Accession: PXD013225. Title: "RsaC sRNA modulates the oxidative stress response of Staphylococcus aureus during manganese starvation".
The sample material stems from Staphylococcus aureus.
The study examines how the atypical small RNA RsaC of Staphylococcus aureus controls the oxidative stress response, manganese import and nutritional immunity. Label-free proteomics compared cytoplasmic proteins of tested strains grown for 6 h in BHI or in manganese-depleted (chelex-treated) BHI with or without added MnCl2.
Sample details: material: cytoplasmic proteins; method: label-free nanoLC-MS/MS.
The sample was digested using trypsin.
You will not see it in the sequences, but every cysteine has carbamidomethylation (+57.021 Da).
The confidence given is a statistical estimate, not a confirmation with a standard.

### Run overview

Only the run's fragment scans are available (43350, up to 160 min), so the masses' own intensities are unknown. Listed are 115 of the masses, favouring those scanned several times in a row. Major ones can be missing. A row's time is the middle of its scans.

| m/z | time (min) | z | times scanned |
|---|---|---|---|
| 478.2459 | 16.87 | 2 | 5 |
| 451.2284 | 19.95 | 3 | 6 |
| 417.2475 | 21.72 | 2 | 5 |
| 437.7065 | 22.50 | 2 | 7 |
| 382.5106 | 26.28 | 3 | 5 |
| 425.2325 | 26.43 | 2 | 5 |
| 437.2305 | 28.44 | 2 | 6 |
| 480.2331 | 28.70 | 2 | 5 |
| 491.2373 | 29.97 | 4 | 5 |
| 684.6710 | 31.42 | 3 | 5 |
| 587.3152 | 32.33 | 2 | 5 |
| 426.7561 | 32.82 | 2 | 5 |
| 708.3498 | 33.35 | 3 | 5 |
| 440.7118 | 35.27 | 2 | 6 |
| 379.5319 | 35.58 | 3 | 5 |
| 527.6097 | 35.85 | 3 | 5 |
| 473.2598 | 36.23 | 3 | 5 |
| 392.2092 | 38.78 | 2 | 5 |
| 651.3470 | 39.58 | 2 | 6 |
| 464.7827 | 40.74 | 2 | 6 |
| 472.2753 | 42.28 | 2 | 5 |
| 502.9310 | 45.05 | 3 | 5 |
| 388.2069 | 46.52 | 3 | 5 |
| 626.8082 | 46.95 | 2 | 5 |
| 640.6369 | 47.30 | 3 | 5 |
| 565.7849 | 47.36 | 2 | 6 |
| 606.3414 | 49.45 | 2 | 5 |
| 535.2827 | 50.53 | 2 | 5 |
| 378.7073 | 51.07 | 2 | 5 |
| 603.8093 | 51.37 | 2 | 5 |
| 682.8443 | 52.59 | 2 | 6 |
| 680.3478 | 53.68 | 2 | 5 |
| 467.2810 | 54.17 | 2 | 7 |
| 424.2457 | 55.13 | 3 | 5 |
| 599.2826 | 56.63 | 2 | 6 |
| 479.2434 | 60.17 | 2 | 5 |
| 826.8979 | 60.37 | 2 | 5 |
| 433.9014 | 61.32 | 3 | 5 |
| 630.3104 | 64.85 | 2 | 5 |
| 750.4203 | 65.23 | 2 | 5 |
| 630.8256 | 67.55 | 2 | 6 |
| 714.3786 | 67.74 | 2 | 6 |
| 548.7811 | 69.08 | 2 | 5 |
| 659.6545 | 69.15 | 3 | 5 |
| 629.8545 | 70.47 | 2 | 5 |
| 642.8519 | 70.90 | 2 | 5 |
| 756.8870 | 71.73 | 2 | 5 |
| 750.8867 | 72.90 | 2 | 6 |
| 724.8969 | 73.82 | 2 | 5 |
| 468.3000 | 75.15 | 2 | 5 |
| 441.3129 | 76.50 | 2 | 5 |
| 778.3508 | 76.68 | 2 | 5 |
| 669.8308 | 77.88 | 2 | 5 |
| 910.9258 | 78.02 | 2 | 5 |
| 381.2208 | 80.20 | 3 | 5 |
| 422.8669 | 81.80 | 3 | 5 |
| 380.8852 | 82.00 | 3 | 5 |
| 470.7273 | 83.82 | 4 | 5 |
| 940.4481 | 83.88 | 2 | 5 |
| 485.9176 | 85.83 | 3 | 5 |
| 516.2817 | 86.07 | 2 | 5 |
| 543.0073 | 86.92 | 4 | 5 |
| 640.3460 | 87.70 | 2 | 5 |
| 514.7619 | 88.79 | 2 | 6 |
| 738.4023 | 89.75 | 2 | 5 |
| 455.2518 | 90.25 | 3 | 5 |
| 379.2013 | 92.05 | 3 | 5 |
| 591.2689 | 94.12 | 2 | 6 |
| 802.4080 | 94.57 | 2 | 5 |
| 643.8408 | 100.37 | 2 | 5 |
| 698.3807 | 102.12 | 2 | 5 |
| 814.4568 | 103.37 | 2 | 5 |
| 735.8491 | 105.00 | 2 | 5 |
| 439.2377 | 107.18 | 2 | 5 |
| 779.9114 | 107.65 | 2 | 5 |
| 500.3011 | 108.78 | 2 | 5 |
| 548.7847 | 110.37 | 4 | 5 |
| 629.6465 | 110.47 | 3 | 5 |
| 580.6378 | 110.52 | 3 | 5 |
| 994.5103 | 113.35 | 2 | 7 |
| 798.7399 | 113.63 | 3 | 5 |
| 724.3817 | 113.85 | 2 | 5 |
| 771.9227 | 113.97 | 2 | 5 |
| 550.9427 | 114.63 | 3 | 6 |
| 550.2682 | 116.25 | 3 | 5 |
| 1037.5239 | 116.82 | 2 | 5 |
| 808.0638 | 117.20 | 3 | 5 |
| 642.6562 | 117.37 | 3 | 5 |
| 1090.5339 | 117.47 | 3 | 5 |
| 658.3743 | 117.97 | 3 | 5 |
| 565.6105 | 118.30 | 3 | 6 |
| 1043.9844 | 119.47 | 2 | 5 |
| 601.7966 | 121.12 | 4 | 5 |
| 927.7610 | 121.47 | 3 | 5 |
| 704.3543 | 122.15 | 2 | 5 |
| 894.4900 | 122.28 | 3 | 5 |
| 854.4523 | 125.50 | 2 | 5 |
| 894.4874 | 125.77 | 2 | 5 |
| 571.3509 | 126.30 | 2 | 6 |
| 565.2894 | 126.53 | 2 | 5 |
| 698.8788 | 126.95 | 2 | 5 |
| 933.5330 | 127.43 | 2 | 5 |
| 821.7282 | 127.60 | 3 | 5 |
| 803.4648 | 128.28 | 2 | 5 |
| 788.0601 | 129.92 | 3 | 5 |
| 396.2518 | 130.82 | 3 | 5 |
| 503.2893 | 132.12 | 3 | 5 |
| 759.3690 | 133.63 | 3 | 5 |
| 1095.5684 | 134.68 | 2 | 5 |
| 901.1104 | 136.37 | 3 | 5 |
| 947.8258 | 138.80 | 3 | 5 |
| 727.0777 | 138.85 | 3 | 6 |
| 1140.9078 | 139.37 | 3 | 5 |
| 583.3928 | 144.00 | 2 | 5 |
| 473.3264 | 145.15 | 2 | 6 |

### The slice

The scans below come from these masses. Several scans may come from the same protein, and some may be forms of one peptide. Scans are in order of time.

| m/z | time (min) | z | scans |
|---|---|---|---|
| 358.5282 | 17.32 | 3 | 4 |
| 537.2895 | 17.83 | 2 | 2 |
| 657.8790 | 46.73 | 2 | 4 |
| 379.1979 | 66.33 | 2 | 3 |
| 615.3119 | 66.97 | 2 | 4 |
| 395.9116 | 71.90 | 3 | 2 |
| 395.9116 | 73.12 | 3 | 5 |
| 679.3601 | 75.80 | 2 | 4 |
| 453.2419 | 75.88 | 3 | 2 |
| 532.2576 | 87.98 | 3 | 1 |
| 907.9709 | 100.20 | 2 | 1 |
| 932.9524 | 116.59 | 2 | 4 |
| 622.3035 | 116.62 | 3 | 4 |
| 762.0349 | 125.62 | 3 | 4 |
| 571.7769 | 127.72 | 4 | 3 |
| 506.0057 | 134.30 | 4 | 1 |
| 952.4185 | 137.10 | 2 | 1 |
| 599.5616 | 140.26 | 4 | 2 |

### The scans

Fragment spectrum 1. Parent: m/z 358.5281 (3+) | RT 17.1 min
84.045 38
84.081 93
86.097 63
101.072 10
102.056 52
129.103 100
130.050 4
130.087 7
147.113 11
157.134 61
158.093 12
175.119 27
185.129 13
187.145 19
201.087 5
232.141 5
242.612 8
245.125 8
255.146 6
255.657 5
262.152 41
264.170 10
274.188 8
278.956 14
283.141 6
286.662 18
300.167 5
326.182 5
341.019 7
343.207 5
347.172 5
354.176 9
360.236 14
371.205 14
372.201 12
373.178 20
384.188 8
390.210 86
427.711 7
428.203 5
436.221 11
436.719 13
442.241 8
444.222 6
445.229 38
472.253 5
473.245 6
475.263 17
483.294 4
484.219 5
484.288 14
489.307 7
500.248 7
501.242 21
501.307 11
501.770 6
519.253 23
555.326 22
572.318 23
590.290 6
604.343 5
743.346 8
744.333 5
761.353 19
Matches: {"AIKGNAEQSR": "99%"}
Explained peaks: 84.045 (E-H2O immonium), 84.081 (K-NH3 immonium), 86.097 (L/I immonium), 101.072 (Q immonium), 102.056 (E immonium), 157.134 (a2), 158.093 (y1-NH3), 175.119 (y1), 185.129 (b2), 201.087 (internal AE), 245.125 (y2-NH3), 262.152 (y2), 300.167 (internal KGN), 371.205 (internal KGNA), 372.201 (y3-H2O), 390.210 (y3), 436.221 (y8-H2O^2), 436.719 (y8-NH3^2), 445.229 (y8^2), 484.288 (b5), 501.242 (y4-H2O), 501.770 (y9^2), 519.253 (y4), 555.326 (b6), 590.290 (y5), 743.346 (y7-H2O), 744.333 (y7-NH3), 761.353 (y7)

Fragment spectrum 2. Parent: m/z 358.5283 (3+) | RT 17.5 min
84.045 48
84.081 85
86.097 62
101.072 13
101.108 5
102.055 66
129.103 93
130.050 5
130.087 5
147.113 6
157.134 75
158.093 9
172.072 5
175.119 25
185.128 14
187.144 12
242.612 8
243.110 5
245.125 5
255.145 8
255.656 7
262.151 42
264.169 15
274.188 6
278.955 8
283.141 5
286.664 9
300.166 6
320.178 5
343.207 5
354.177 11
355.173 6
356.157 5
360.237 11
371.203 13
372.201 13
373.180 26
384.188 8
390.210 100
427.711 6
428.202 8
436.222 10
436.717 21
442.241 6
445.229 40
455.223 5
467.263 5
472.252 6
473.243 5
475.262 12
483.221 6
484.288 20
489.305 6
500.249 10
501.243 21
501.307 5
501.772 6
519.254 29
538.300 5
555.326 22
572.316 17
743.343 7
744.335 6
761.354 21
Same precursor as scan 1 and at about the same time. Recurring here: scan 1's b6, y1, y2, y3, y4, y7, y8^2 and y9^2.
Matches: {"AIKGNAEQSR": "99%"}
Explained peaks: 84.045 (E-H2O immonium), 84.081 (K-NH3 immonium), 86.097 (L/I immonium), 101.072 (Q immonium), 101.108 (K immonium), 102.055 (E immonium), 157.134 (a2), 158.093 (y1-NH3), 172.072 (internal GN), 175.119 (y1), 185.128 (b2), 243.110 (internal GNA), 245.125 (y2-NH3), 262.151 (y2), 300.166 (internal KGN), 371.203 (internal KGNA), 372.201 (y3-H2O), 373.180 (y3-NH3), 390.210 (y3), 436.222 (y8-H2O^2), 436.717 (y8-NH3^2), 445.229 (y8^2), 467.263 (b5-NH3), 484.288 (b5), 501.243 (y4-H2O), 501.772 (y9^2), 519.254 (y4), 538.300 (b6-NH3), 555.326 (b6), 743.343 (y7-H2O), 744.335 (y7-NH3), 761.354 (y7)

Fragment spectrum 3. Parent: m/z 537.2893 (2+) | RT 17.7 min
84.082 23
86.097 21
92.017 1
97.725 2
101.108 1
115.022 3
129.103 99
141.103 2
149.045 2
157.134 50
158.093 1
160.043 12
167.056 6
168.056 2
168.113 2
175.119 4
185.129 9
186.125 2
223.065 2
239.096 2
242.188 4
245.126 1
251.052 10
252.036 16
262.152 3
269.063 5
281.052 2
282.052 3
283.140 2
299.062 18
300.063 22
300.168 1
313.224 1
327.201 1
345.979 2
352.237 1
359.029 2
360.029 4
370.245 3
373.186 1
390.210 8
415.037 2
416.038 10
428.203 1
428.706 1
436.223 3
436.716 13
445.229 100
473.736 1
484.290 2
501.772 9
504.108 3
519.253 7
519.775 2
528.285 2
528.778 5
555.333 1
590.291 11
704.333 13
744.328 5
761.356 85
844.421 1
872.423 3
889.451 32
Same neutral mass as scan 2, in a different charge state and at about the same time. Recurring here: that scan's b5, y1, y2, y3, y4, y7, y8^2 and y9^2.
Matches: {"AIKGNAEQSR": "99%"}
Explained peaks: 84.082 (K-NH3 immonium), 86.097 (L/I immonium), 101.108 (K immonium), 157.134 (a2), 158.093 (y1-NH3), 175.119 (y1), 185.129 (b2), 186.125 (internal KG), 242.188 (internal IK), 245.126 (y2-NH3), 262.152 (y2), 300.168 (internal KGN), 313.224 (b3), 352.237 (b4-H2O), 370.245 (b4), 373.186 (y3-NH3), 390.210 (y3), 436.223 (y8-H2O^2), 436.716 (y8-NH3^2), 445.229 (y8^2), 484.290 (b5), 501.772 (y9^2), 519.253 (y4), 528.285 (prec-H2O^2), 528.778 (prec-NH3^2), 590.291 (y5), 704.333 (y6), 744.328 (y7-NH3), 761.356 (y7), 872.423 (y8-NH3), 889.451 (y8)

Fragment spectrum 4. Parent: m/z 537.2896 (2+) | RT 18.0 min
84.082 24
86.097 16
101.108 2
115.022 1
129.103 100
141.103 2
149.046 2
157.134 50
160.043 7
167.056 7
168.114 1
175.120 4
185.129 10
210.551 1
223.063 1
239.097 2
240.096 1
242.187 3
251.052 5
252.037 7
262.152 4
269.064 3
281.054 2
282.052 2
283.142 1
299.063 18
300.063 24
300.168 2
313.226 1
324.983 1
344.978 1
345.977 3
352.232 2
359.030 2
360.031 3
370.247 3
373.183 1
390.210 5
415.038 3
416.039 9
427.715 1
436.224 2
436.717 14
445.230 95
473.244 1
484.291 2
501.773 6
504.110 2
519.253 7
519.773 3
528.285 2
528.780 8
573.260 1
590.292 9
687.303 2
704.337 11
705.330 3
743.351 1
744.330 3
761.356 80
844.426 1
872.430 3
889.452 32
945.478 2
The same precursor as scan 3 and at about the same time. The peaks in common include that scan's y3, y4, y5, y6, y7, y8, y8^2 and y9^2.
Matches: {"AIKGNAEQSR": "99%"}
Explained peaks: 84.082 (K-NH3 immonium), 86.097 (L/I immonium), 101.108 (K immonium), 157.134 (a2), 175.120 (y1), 185.129 (b2), 242.187 (internal IK), 262.152 (y2), 300.168 (internal KGN), 313.226 (b3), 352.232 (b4-H2O), 370.247 (b4), 373.183 (y3-NH3), 390.210 (y3), 436.224 (y8-H2O^2), 436.717 (y8-NH3^2), 445.230 (y8^2), 484.291 (b5), 501.773 (y9^2), 519.253 (y4), 528.285 (prec-H2O^2), 528.780 (prec-NH3^2), 573.260 (y5-NH3), 590.292 (y5), 687.303 (y6-NH3), 704.337 (y6), 743.351 (y7-H2O), 744.330 (y7-NH3), 761.356 (y7), 872.430 (y8-NH3), 889.452 (y8)

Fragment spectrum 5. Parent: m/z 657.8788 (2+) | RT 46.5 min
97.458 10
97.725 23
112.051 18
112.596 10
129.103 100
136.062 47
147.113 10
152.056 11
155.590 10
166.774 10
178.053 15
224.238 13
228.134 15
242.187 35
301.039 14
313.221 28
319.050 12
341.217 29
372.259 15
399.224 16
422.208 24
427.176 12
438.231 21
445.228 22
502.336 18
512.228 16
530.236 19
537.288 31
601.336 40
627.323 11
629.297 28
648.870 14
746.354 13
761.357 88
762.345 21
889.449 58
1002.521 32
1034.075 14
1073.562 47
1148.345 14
Compared with scan 4, the neutral mass is about 241.18 Da heavier. Shared peaks include that scan's y7, y8 and y8^2.
Matches: {"IKAIKGNAEQSR": "90%"}
Explained peaks: 242.187 (b2), 313.221 (b3), 445.228 (y8^2), 537.288 (y10^2), 601.336 (y11^2), 648.870 (prec-H2O^2), 761.357 (y7), 889.449 (y8), 1002.521 (y9), 1073.562 (y10)

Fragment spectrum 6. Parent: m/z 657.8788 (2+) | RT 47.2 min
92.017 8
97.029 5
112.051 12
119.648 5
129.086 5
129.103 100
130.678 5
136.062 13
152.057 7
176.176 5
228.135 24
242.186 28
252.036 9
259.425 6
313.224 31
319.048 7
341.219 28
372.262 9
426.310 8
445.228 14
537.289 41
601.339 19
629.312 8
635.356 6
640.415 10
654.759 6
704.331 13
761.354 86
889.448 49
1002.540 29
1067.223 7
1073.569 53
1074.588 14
Same precursor as scan 5. The peaks in common include scan 5's b3, y7, y8, y8^2, y9, y10, y10^2 and y11^2.
Matches: {"IKAIKGNAEQSR": "99%"}
Explained peaks: 242.186 (b2), 313.224 (b3), 426.310 (b4), 445.228 (y8^2), 537.289 (y10^2), 601.339 (y11^2), 704.331 (y6), 761.354 (y7), 889.448 (y8), 1002.540 (y9), 1073.569 (y10)

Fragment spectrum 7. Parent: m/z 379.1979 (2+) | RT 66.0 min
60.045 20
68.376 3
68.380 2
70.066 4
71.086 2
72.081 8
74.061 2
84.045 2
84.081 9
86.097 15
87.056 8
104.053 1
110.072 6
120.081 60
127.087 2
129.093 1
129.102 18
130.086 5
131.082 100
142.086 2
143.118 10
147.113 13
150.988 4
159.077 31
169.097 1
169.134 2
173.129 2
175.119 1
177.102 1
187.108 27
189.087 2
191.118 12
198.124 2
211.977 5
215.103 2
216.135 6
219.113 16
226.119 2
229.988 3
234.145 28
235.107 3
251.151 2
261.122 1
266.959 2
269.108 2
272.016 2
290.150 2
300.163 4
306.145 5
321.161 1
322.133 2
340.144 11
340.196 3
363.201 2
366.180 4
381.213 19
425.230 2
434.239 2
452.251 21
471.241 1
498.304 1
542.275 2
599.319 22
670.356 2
Matches: {"SAFAFSK": "99%"}
Explained peaks: 60.045 (a1), 84.081 (K-NH3 immonium), 120.081 (F immonium), 129.102 (y1-H2O), 130.086 (y1-NH3), 131.082 (a2), 147.113 (y1), 159.077 (b2), 191.118 (internal AF-CO), 216.135 (y2-H2O), 219.113 (internal AF), 234.145 (y2), 235.107 (internal FS), 290.150 (internal AFA), 300.163 (y5^2), 306.145 (b3), 363.201 (y3-H2O), 366.180 (internal FAF), 381.213 (y3), 434.239 (y4-H2O), 452.251 (y4), 599.319 (y5), 670.356 (y6)

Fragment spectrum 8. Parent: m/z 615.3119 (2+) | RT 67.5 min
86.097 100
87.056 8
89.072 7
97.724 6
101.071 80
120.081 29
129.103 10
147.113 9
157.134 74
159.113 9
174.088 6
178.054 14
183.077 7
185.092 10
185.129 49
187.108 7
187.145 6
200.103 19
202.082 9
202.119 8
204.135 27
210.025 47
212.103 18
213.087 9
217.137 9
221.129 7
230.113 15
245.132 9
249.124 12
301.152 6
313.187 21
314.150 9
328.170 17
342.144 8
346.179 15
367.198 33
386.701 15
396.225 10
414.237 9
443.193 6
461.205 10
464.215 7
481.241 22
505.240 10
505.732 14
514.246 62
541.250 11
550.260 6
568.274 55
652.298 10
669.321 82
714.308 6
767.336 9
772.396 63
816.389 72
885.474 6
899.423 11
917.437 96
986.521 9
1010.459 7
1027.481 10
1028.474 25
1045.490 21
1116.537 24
Matches: {"LAQTFTSNYGK": "99%"}
Explained peaks: 86.097 (L/I immonium), 87.056 (N immonium), 101.071 (Q immonium), 120.081 (F immonium), 129.103 (y1-H2O), 147.113 (y1), 157.134 (a2), 174.088 (internal SN-CO), 185.129 (b2), 187.108 (y2-NH3), 200.103 (internal AQ), 202.082 (internal SN), 202.119 (internal QT-CO), 204.135 (y2), 212.103 (internal QT-H2O), 221.129 (internal TF-CO), 230.113 (internal QT), 249.124 (internal TF), 301.152 (internal AQT), 313.187 (b3), 367.198 (y3), 396.225 (b4-H2O), 414.237 (b4), 464.215 (y4-NH3), 481.241 (y4), 514.246 (y9-H2O^2), 550.260 (y5-H2O), 568.274 (y5), 652.298 (y6-NH3), 669.321 (y6), 816.389 (y7), 899.423 (y8-H2O), 917.437 (y8), 1027.481 (y9-H2O), 1028.474 (y9-NH3), 1045.490 (y9), 1116.537 (y10)

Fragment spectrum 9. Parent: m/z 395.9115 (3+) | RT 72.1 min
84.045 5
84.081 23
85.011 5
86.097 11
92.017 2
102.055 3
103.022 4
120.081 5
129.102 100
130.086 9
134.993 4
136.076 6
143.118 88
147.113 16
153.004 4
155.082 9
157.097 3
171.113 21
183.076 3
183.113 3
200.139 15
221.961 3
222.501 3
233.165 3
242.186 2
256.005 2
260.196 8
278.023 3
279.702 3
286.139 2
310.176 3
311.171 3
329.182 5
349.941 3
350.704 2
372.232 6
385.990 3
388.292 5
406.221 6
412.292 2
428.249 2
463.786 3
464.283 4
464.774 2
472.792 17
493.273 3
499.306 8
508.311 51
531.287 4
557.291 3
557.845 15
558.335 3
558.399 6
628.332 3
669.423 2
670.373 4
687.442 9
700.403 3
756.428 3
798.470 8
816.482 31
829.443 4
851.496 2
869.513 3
Matches: {"AVAKEEGLKLK": "99%"}
Explained peaks: 84.045 (E-H2O immonium), 84.081 (K-NH3 immonium), 86.097 (L/I immonium), 102.055 (E immonium), 129.102 (y1-H2O), 130.086 (y1-NH3), 143.118 (a2), 147.113 (y1), 171.113 (b2), 200.139 (internal AK), 242.186 (y2-H2O), 260.196 (y2), 279.702 (y5^2), 311.171 (internal AKE-H2O), 329.182 (internal AKE), 372.232 (y10^3), 388.292 (y3), 412.292 (internal GLKL), 428.249 (internal VAKE), 463.786 (y8-H2O^2), 464.283 (y8-NH3^2), 472.792 (y8^2), 499.306 (y9-H2O^2), 508.311 (y9^2), 557.845 (y10^2), 558.399 (y5), 628.332 (b6), 669.423 (y6-H2O), 687.442 (y6), 798.470 (y7-H2O), 816.482 (y7)

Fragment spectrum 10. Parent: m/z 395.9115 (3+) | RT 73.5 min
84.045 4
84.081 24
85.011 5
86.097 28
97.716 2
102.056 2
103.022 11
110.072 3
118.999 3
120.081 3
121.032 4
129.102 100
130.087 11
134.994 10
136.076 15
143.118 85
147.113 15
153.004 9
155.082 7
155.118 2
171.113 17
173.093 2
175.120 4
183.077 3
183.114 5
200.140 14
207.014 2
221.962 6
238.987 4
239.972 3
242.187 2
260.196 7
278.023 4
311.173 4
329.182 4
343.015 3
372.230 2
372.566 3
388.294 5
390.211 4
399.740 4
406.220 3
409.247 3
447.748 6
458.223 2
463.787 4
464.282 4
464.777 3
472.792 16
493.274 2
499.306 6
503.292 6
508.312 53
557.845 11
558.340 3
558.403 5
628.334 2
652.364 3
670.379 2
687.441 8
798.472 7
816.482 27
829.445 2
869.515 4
The same precursor as scan 9. Shared peaks include scan 9's y3, y5, y6, y7, y8^2, y9^2, y10^2 and y10^3.
Matches: {"AVAKEEGLKLK": "99%"}
Explained peaks: 84.045 (E-H2O immonium), 84.081 (K-NH3 immonium), 86.097 (L/I immonium), 102.056 (E immonium), 129.102 (y1-H2O), 130.087 (y1-NH3), 143.118 (a2), 147.113 (y1), 171.113 (b2), 200.140 (internal AK), 242.187 (y2-H2O), 260.196 (y2), 311.173 (internal AKE-H2O), 329.182 (internal AKE), 372.230 (y10^3), 372.566 (y10^3 isotope), 388.294 (y3), 399.740 (y7-H2O^2), 458.223 (internal AKEE), 463.787 (y8-H2O^2), 464.282 (y8-NH3^2), 472.792 (y8^2), 499.306 (y9-H2O^2), 508.312 (y9^2), 557.845 (y10^2), 558.403 (y5), 628.334 (b6), 687.441 (y6), 798.472 (y7-H2O), 816.482 (y7)

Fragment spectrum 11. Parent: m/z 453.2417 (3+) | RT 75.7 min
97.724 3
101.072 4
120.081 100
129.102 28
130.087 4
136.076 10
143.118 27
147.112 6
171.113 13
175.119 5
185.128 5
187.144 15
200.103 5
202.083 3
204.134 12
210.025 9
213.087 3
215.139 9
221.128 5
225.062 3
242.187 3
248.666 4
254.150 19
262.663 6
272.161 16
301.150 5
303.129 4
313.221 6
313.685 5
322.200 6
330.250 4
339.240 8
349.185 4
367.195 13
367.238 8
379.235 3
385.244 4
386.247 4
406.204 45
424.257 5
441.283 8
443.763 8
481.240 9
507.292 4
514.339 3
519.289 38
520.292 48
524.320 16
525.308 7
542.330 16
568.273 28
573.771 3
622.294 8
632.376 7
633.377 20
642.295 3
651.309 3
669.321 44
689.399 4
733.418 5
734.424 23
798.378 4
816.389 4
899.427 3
Against scan 8, the neutral mass is about 128.09 Da heavier. Recurring here: scan 8's y1, y2, y3, y4, y5, y6 and y7. Moved by the same mass: scan 8's b2 to 313.221 (b3 here), b3 to 441.283 (b4 here), b4 to 542.330 (b5 here).
Matches: {"KLAQTFTSNYGK": "99%"}
Explained peaks: 101.072 (Q immonium), 120.081 (F immonium), 129.102 (y1-H2O), 130.087 (y1-NH3), 136.076 (Y immonium), 147.112 (y1), 185.128 (internal LA), 200.103 (internal AQ), 202.083 (internal SN), 204.134 (y2), 242.187 (b2), 262.663 (b5-H2O^2), 301.150 (internal AQT), 303.129 (internal TSN), 313.221 (b3), 367.195 (y3), 424.257 (b4-NH3), 441.283 (b4), 481.240 (y4), 514.339 (a5), 524.320 (b5-H2O), 525.308 (b5-NH3), 542.330 (b5), 568.273 (y5), 651.309 (y6-H2O), 669.321 (y6), 689.399 (b6), 798.378 (y7-H2O), 816.389 (y7), 899.427 (y8-H2O)
Probably mixed in: GLTLIGSSR (2+, m/z 452.27): 171.113 (b2), 175.119 (y1), 272.161 (b3), 349.185 (y3), 385.244 (b4), 406.204 (y4), 519.289 (y5), 632.376 (y6), 733.418 (y7)

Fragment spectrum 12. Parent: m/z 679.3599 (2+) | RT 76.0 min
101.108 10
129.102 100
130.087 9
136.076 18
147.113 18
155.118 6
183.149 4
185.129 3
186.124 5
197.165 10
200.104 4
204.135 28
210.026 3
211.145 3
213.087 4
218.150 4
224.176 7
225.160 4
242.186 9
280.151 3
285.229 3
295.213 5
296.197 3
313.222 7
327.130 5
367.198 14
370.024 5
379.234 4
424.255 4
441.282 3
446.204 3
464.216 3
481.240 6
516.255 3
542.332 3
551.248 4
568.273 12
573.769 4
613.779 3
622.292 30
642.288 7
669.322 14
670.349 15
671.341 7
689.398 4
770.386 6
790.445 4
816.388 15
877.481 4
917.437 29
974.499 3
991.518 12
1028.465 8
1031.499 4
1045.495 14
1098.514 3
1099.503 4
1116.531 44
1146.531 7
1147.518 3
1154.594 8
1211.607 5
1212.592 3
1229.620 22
Same neutral mass as scan 11, at another charge and at about the same time. Shared peaks include scan 11's b6, y1, y2, y3, y4, y5, y6 and y7.
Matches: {"KLAQTFTSNYGK": "99%"}
Explained peaks: 101.108 (a1), 129.102 (y1-H2O), 130.087 (y1-NH3), 136.076 (Y immonium), 147.113 (y1), 185.129 (internal LA), 186.124 (y2-H2O), 200.104 (internal AQ), 204.135 (y2), 224.176 (b2-H2O), 225.160 (b2-NH3), 242.186 (b2), 285.229 (a3), 295.213 (b3-H2O), 296.197 (b3-NH3), 313.222 (b3), 367.198 (y3), 424.255 (b4-NH3), 441.282 (b4), 464.216 (y4-NH3), 481.240 (y4), 542.332 (b5), 551.248 (y5-NH3), 568.273 (y5), 669.322 (y6), 670.349 (prec-H2O^2), 689.398 (b6), 790.445 (b7), 816.388 (y7), 877.481 (b8), 917.437 (y8), 974.499 (b9-NH3), 991.518 (b9), 1028.465 (y9-NH3), 1045.495 (y9), 1098.514 (y10-H2O), 1099.503 (y10-NH3), 1116.531 (y10), 1154.594 (b10), 1211.607 (b11), 1212.592 (y11-NH3), 1229.620 (y11)
Probably mixed in: LPDNFKTYCAK (2+, m/z 678.83): 211.145 (b2), 218.150 (y2), 642.288 (y5), 770.386 (y6), 1031.499 (y8), 1146.531 (y9)

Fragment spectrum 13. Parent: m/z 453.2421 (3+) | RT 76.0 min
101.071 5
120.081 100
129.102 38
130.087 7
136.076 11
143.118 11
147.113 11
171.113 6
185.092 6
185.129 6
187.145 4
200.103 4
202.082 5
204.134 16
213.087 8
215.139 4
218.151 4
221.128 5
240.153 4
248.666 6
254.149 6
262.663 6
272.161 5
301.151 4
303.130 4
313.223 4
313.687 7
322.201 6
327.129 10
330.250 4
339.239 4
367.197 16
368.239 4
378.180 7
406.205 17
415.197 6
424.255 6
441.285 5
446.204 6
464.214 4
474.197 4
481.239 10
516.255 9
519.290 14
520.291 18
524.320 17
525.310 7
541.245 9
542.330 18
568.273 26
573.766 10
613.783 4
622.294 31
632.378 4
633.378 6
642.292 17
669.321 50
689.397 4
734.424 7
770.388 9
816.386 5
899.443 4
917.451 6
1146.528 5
The same neutral mass as scan 12, in a different charge state and at about the same time. Shared peaks include scan 12's b6, y1, y2, y3, y4, y5, y6 and y7.
Matches: {"KLAQTFTSNYGK": "99%"}
Explained peaks: 101.071 (Q immonium), 120.081 (F immonium), 129.102 (y1-H2O), 130.087 (y1-NH3), 136.076 (Y immonium), 147.113 (y1), 185.129 (internal LA), 200.103 (internal AQ), 202.082 (internal SN), 204.134 (y2), 262.663 (b5-H2O^2), 301.151 (internal AQT), 303.130 (internal TSN), 313.223 (b3), 367.197 (y3), 424.255 (b4-NH3), 441.285 (b4), 464.214 (y4-NH3), 481.239 (y4), 524.320 (b5-H2O), 542.330 (b5), 568.273 (y5), 669.321 (y6), 689.397 (b6), 816.386 (y7)
Probably mixed in: LPDNFKTYCAK (3+, m/z 452.89): 218.151 (y2), 378.180 (y3), 541.245 (y4), 642.292 (y5), 770.388 (y6), 917.451 (y7), 1146.528 (y9)

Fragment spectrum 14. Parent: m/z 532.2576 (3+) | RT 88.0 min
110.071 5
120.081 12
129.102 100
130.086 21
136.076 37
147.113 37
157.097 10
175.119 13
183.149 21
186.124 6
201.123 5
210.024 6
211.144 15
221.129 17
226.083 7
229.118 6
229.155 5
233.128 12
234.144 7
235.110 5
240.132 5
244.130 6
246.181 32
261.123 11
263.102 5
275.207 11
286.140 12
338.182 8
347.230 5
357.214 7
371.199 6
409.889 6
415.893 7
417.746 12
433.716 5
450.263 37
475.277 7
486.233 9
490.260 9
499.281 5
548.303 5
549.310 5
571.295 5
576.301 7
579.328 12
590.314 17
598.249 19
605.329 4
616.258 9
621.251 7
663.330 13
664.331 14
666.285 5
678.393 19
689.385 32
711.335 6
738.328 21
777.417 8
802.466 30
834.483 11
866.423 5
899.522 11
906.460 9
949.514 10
Matches: {"ENEKDIKDFDDVK": "90%"}
Explained peaks: 120.081 (F immonium), 129.102 (y1-H2O), 130.086 (y1-NH3), 147.113 (y1), 226.083 (b2-H2O), 229.155 (y2-NH3), 246.181 (y2), 357.214 (internal KDI), 433.716 (y7^2), 490.260 (y8^2), 598.249 (b5-H2O), 616.258 (b5), 666.285 (b11-H2O^2), 711.335 (b6-H2O), 738.328 (y6), 866.423 (y7)
Probably mixed in: YPLVDGALSK (2+, m/z 531.79): 234.144 (y2), 261.123 (b2), 347.230 (y3), 590.314 (y6), 689.385 (y7), 802.466 (y8), 899.522 (y9)

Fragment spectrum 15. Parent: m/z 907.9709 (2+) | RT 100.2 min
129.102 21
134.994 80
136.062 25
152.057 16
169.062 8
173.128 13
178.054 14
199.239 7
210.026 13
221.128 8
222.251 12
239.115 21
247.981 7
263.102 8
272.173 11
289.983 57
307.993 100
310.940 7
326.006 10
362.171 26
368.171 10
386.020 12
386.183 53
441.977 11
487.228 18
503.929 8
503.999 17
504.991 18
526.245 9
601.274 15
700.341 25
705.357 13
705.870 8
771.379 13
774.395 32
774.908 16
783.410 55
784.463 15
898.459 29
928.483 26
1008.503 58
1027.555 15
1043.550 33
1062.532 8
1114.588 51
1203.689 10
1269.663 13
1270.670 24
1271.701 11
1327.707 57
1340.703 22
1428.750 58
Matches: {"FDVIANQVGINPDREK": "90%"}
Explained peaks: 129.102 (y1-H2O), 263.102 (b2), 362.171 (b3), 771.379 (b7-NH3), 928.483 (y8), 1027.555 (y9), 1269.663 (y11), 1340.703 (y12)
Probably mixed in: TFHTGGVAGSDITQGLPR (2+, m/z 907.46): 272.173 (y2), 386.183 (b3), 487.228 (b4), 601.274 (b6), 700.341 (b7), 784.463 (y7), 1043.550 (y10), 1114.588 (y11), 1270.670 (y13), 1327.707 (y14), 1428.750 (y15)

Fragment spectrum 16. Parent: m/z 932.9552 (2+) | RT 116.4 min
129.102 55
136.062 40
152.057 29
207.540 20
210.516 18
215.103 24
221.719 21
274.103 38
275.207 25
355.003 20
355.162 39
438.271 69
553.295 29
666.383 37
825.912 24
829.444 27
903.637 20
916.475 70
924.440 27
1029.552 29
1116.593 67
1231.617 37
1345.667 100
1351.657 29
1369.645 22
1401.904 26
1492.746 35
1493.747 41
Matches: {"VDGTFNDSLSYLDYKK": "99%"}
Explained peaks: 129.102 (y1-H2O), 215.103 (b2), 274.103 (internal DGT), 275.207 (y2), 355.162 (b4-H2O), 438.271 (y3), 553.295 (y4), 666.383 (y5), 825.912 (y14^2), 829.444 (y6), 916.475 (y7), 924.440 (prec-NH3^2), 1029.552 (y8), 1116.593 (y9), 1231.617 (y10), 1345.667 (y11), 1492.746 (y12), 1493.747 (y12 isotope)

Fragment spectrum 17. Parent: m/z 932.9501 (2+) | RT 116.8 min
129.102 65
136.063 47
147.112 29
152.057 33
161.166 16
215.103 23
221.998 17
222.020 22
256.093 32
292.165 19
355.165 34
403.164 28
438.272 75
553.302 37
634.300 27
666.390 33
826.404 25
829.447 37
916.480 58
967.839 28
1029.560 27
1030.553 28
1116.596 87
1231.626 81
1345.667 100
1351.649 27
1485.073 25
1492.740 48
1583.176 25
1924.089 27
The same precursor as scan 16 and at about the same time. Shared peaks include that scan's y5, y6, y7, y8, y9, y10, y11 and y12.
Matches: {"VDGTFNDSLSYLDYKK": "99%"}
Explained peaks: 129.102 (y1-H2O), 147.112 (y1), 215.103 (b2), 292.165 (internal YK), 355.165 (b4-H2O), 438.272 (y3), 553.302 (y4), 666.390 (y5), 829.447 (y6), 916.480 (y7), 1029.560 (y8), 1116.596 (y9), 1231.626 (y10), 1345.667 (y11), 1492.740 (y12)

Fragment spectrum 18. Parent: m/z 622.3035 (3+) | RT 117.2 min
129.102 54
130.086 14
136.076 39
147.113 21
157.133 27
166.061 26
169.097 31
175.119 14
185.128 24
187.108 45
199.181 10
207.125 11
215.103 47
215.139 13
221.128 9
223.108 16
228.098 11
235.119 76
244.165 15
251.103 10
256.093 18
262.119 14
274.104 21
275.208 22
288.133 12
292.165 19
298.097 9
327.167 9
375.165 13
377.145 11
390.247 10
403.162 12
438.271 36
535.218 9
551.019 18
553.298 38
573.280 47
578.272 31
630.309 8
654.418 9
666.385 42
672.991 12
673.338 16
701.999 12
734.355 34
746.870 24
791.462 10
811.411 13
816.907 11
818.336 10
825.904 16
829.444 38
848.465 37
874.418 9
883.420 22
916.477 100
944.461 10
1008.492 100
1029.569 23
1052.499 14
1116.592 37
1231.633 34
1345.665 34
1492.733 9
The same neutral mass as scan 17, in a different charge state and at about the same time. The peaks in common include that scan's y5, y6, y7, y8, y9, y10, y11 and y12.
Matches: {"VDGTFNDSLSYLDYKK": "99%"}
Explained peaks: 129.102 (y1-H2O), 130.086 (y1-NH3), 136.076 (Y immonium), 147.113 (y1), 187.108 (a2), 215.103 (b2), 223.108 (internal SY-CO), 251.103 (internal SY), 256.093 (internal DGT-H2O), 262.119 (internal FN), 274.104 (internal DGT), 275.208 (y2), 292.165 (internal YK), 377.145 (internal FND), 438.271 (y3), 553.298 (y4), 666.385 (y5), 673.338 (y11^2), 746.870 (y12^2), 816.907 (y14-H2O^2), 818.336 (b8-H2O), 825.904 (y14^2), 829.444 (y6), 874.418 (y15-H2O^2), 883.420 (y15^2), 916.477 (y7), 1029.569 (y8), 1116.592 (y9), 1231.633 (y10), 1345.665 (y11), 1492.733 (y12)

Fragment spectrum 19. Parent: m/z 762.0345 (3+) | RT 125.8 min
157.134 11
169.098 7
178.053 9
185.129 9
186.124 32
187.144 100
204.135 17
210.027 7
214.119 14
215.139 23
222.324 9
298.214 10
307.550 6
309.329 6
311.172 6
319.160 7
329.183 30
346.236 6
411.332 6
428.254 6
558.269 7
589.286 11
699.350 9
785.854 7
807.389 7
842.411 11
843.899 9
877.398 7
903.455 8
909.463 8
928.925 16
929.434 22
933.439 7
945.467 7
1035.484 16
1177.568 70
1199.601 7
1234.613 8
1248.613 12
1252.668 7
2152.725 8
Matches: {"TINVGTEGTYAPFSFHDKDGK": "90%"}
Explained peaks: 169.098 (internal AP), 186.124 (y2-H2O), 187.144 (a2), 204.135 (y2), 214.119 (internal NV), 215.139 (b2), 311.172 (b3-H2O), 319.160 (y3), 329.183 (b3), 428.254 (b4), 589.286 (y10^2), 699.350 (y6), 928.925 (y17^2), 929.434 (y17^2 isotope), 933.439 (y8), 1035.484 (y19^2), 1177.568 (y10), 1248.613 (y11)

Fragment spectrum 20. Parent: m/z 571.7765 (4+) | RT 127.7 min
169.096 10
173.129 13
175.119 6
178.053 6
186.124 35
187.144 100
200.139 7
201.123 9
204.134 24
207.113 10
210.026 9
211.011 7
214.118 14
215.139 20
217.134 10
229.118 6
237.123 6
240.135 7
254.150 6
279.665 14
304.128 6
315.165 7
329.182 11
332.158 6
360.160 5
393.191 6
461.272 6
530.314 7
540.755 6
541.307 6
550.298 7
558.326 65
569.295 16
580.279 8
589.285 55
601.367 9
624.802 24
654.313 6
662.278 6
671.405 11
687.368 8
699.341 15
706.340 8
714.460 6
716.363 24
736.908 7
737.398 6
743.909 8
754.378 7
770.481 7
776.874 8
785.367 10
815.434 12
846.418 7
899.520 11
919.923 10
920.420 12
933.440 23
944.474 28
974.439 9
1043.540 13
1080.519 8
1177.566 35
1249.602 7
The same neutral mass as scan 19, at another charge, but 2 min later. Shared peaks include that scan's b2, b3, y2, y6, y8, y10 and y10^2.
Matches: {"TINVGTEGTYAPFSFHDKDGK": "99%"}
Explained peaks: 169.096 (internal AP), 186.124 (y2-H2O), 187.144 (a2), 204.134 (y2), 214.118 (internal NV), 215.139 (b2), 329.182 (b3), 332.158 (internal YAP), 393.191 (y10^3), 540.755 (y9^2), 569.295 (b6-NH3), 580.279 (y10-H2O^2), 589.285 (y10^2), 624.802 (y11^2), 699.341 (y6), 706.340 (y12^2), 754.378 (b8-H2O), 785.367 (y14^2), 846.418 (y7), 919.923 (y17-H2O^2), 920.420 (y17-NH3^2), 933.440 (y8), 1080.519 (y9), 1177.566 (y10)

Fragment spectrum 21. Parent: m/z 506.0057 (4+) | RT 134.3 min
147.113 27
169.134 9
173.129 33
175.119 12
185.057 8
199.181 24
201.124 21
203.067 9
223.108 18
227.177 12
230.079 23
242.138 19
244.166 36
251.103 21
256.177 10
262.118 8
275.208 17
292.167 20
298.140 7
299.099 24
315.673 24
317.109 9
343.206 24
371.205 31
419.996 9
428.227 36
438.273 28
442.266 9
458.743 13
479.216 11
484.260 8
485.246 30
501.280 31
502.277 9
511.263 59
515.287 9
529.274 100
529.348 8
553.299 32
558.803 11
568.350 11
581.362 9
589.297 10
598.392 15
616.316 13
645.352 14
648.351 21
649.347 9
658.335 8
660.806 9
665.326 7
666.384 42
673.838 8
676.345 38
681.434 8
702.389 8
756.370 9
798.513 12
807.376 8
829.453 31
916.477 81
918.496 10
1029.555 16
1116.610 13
Compared with scan 16, the neutral mass is about 156.10 Da heavier. Recurring here: scan 16's y2, y3, y4, y5, y6, y7 and y8. Moved by the same mass: that scan's b2 to 371.205 (b3 here).
Matches: {"RVDGTFNDSLSYLDYKK": "99%"}
Explained peaks: 147.113 (y1), 173.129 (internal SL-CO), 185.057 (internal DS-H2O), 201.124 (internal SL), 203.067 (internal DS), 223.108 (internal SY-CO), 230.079 (internal ND), 251.103 (internal SY), 256.177 (b2), 262.118 (internal FN), 275.208 (y2), 292.167 (internal YK), 299.099 (internal NDS-H2O), 317.109 (internal NDS), 343.206 (a3), 371.205 (b3), 428.227 (b4), 438.273 (y3), 458.743 (y7^2), 479.216 (internal SYLD), 501.280 (a5), 511.263 (b5-H2O), 515.287 (y8^2), 529.274 (b5), 553.299 (y4), 558.803 (y9^2), 616.316 (y10^2), 648.351 (a6), 658.335 (b6-H2O), 666.384 (y5), 676.345 (b6), 829.453 (y6), 916.477 (y7), 1029.555 (y8)

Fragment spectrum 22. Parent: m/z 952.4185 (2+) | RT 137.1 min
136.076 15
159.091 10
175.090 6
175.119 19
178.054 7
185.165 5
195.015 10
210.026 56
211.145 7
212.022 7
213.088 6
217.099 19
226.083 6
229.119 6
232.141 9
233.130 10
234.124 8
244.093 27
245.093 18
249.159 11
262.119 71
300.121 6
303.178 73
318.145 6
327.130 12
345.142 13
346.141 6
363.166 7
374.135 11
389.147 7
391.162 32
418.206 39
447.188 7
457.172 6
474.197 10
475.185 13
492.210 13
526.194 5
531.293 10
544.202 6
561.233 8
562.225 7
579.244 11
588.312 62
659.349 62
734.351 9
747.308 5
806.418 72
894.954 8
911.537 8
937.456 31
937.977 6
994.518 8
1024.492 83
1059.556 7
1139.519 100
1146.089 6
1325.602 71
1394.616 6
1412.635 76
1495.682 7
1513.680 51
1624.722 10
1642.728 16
Matches: {"FNETSWDSMFAGLDAGR": "99%"}
Explained peaks: 159.091 (W immonium), 175.119 (y1), 226.083 (internal NE-H2O), 229.119 (internal LD), 232.141 (y2), 234.124 (a2), 244.093 (internal NE), 245.093 (b2-NH3), 262.119 (b2), 303.178 (y3), 327.130 (internal NET-H2O), 345.142 (internal NET), 363.166 (a3), 374.135 (b3-NH3), 389.147 (internal SWD), 391.162 (b3), 418.206 (y4), 474.197 (b4-H2O), 475.185 (b4-NH3), 492.210 (b4), 531.293 (y5), 561.233 (b5-H2O), 579.244 (b5), 588.312 (y6), 659.349 (y7), 747.308 (b6-H2O), 806.418 (y8), 937.456 (y9), 1024.492 (y10), 1139.519 (y11), 1325.602 (y12), 1394.616 (y13-H2O), 1412.635 (y13), 1513.680 (y14), 1624.722 (y15-H2O), 1642.728 (y15)

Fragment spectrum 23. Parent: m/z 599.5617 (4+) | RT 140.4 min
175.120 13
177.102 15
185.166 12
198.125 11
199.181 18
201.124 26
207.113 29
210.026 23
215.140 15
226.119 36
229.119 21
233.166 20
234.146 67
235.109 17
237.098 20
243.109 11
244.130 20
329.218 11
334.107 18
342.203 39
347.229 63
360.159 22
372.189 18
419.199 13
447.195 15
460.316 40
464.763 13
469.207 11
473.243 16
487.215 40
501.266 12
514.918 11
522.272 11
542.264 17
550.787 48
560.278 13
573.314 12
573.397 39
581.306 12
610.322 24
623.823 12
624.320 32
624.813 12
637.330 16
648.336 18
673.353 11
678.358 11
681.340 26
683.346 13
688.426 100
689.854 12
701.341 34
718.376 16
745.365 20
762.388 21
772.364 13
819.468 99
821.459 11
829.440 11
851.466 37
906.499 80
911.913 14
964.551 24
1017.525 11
Matches: {"DKGADITKVDGFNQSMDLLLSK": "99%"}
Explained peaks: 201.124 (internal LS), 215.140 (internal IT), 226.119 (b2-H2O), 229.119 (internal DI), 234.146 (y2), 235.109 (b5-H2O^2), 243.109 (internal NQ), 244.130 (b2), 329.218 (y3-H2O), 334.107 (internal SMD), 342.203 (internal DLL), 347.229 (y3), 360.159 (internal MDL), 372.189 (b4), 447.195 (internal SMDL), 460.316 (y4), 464.763 (b9^2), 469.207 (b5-H2O), 473.243 (internal MDLL), 487.215 (b5), 522.272 (b10^2), 542.264 (b11-NH3^2), 550.787 (b11^2), 573.397 (y5), 624.320 (b12^2), 648.336 (y11^2), 673.353 (a7), 681.340 (b13^2), 683.346 (b7-H2O), 688.426 (y6), 701.341 (b7), 745.365 (b14^2), 819.468 (y7), 829.440 (b8), 906.499 (y8), 911.913 (b17^2), 1017.525 (y9-NH3)

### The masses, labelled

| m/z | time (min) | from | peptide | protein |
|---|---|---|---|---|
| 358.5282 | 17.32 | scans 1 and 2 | AIKGNAEQSR | Amino acid ABC transporter substrate-binding protein (X5EJN4) |
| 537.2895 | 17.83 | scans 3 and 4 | AIKGNAEQSR | Amino acid ABC transporter substrate-binding protein (X5EJN4) |
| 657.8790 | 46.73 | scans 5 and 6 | IKAIKGNAEQSR | Amino acid ABC transporter substrate-binding protein (X5EJN4) |
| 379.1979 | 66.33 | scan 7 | SAFAFSK | Amino acid ABC transporter substrate-binding protein (X5EJN4) |
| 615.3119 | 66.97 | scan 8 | LAQTFTSNYGK | Amino acid ABC transporter substrate-binding protein (X5EJN4) |
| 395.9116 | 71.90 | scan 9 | AVAKEEGLKLK | Amino acid ABC transporter substrate-binding protein (X5EJN4) |
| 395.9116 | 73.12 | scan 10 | AVAKEEGLKLK | Amino acid ABC transporter substrate-binding protein (X5EJN4) |
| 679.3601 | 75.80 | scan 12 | KLAQTFTSNYGK | Amino acid ABC transporter substrate-binding protein (X5EJN4) |
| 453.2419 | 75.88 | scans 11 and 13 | KLAQTFTSNYGK | Amino acid ABC transporter substrate-binding protein (X5EJN4) |
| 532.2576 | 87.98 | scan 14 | ENEKDIKDFDDVK | Amino acid ABC transporter substrate-binding protein (X5EJN4) |
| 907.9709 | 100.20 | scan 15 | FDVIANQVGINPDREK | Amino acid ABC transporter substrate-binding protein (X5EJN4) |
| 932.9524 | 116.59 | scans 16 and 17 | VDGTFNDSLSYLDYKK | Amino acid ABC transporter substrate-binding protein (X5EJN4) |
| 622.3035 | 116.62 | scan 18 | VDGTFNDSLSYLDYKK | Amino acid ABC transporter substrate-binding protein (X5EJN4) |
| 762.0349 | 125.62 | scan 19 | TINVGTEGTYAPFSFHDKDGK | Amino acid ABC transporter substrate-binding protein (X5EJN4) |
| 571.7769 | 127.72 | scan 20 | TINVGTEGTYAPFSFHDKDGK | Amino acid ABC transporter substrate-binding protein (X5EJN4) |
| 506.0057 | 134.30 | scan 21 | RVDGTFNDSLSYLDYKK | Amino acid ABC transporter substrate-binding protein (X5EJN4) |
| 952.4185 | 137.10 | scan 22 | FNETSWDSMFAGLDAGR | Amino acid ABC transporter substrate-binding protein (X5EJN4) |
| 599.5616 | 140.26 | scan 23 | DKGADITKVDGFNQSMDLLLSK | Amino acid ABC transporter substrate-binding protein (X5EJN4) |

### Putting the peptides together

- Scans 1, 2, 3, 4, 5, 6, 7, 8, 9, 10, 11, 12, 13, 14, 15, 16, 17, 18, 19, 20, 21, 22 and 23: 13 peptides of Amino acid ABC transporter substrate-binding protein (ACR79_08425, X5EJN4). These scans cover residues 34-54, 65-108, 127-139, 142-153, 157-195 and 202-220 of its 259 residues.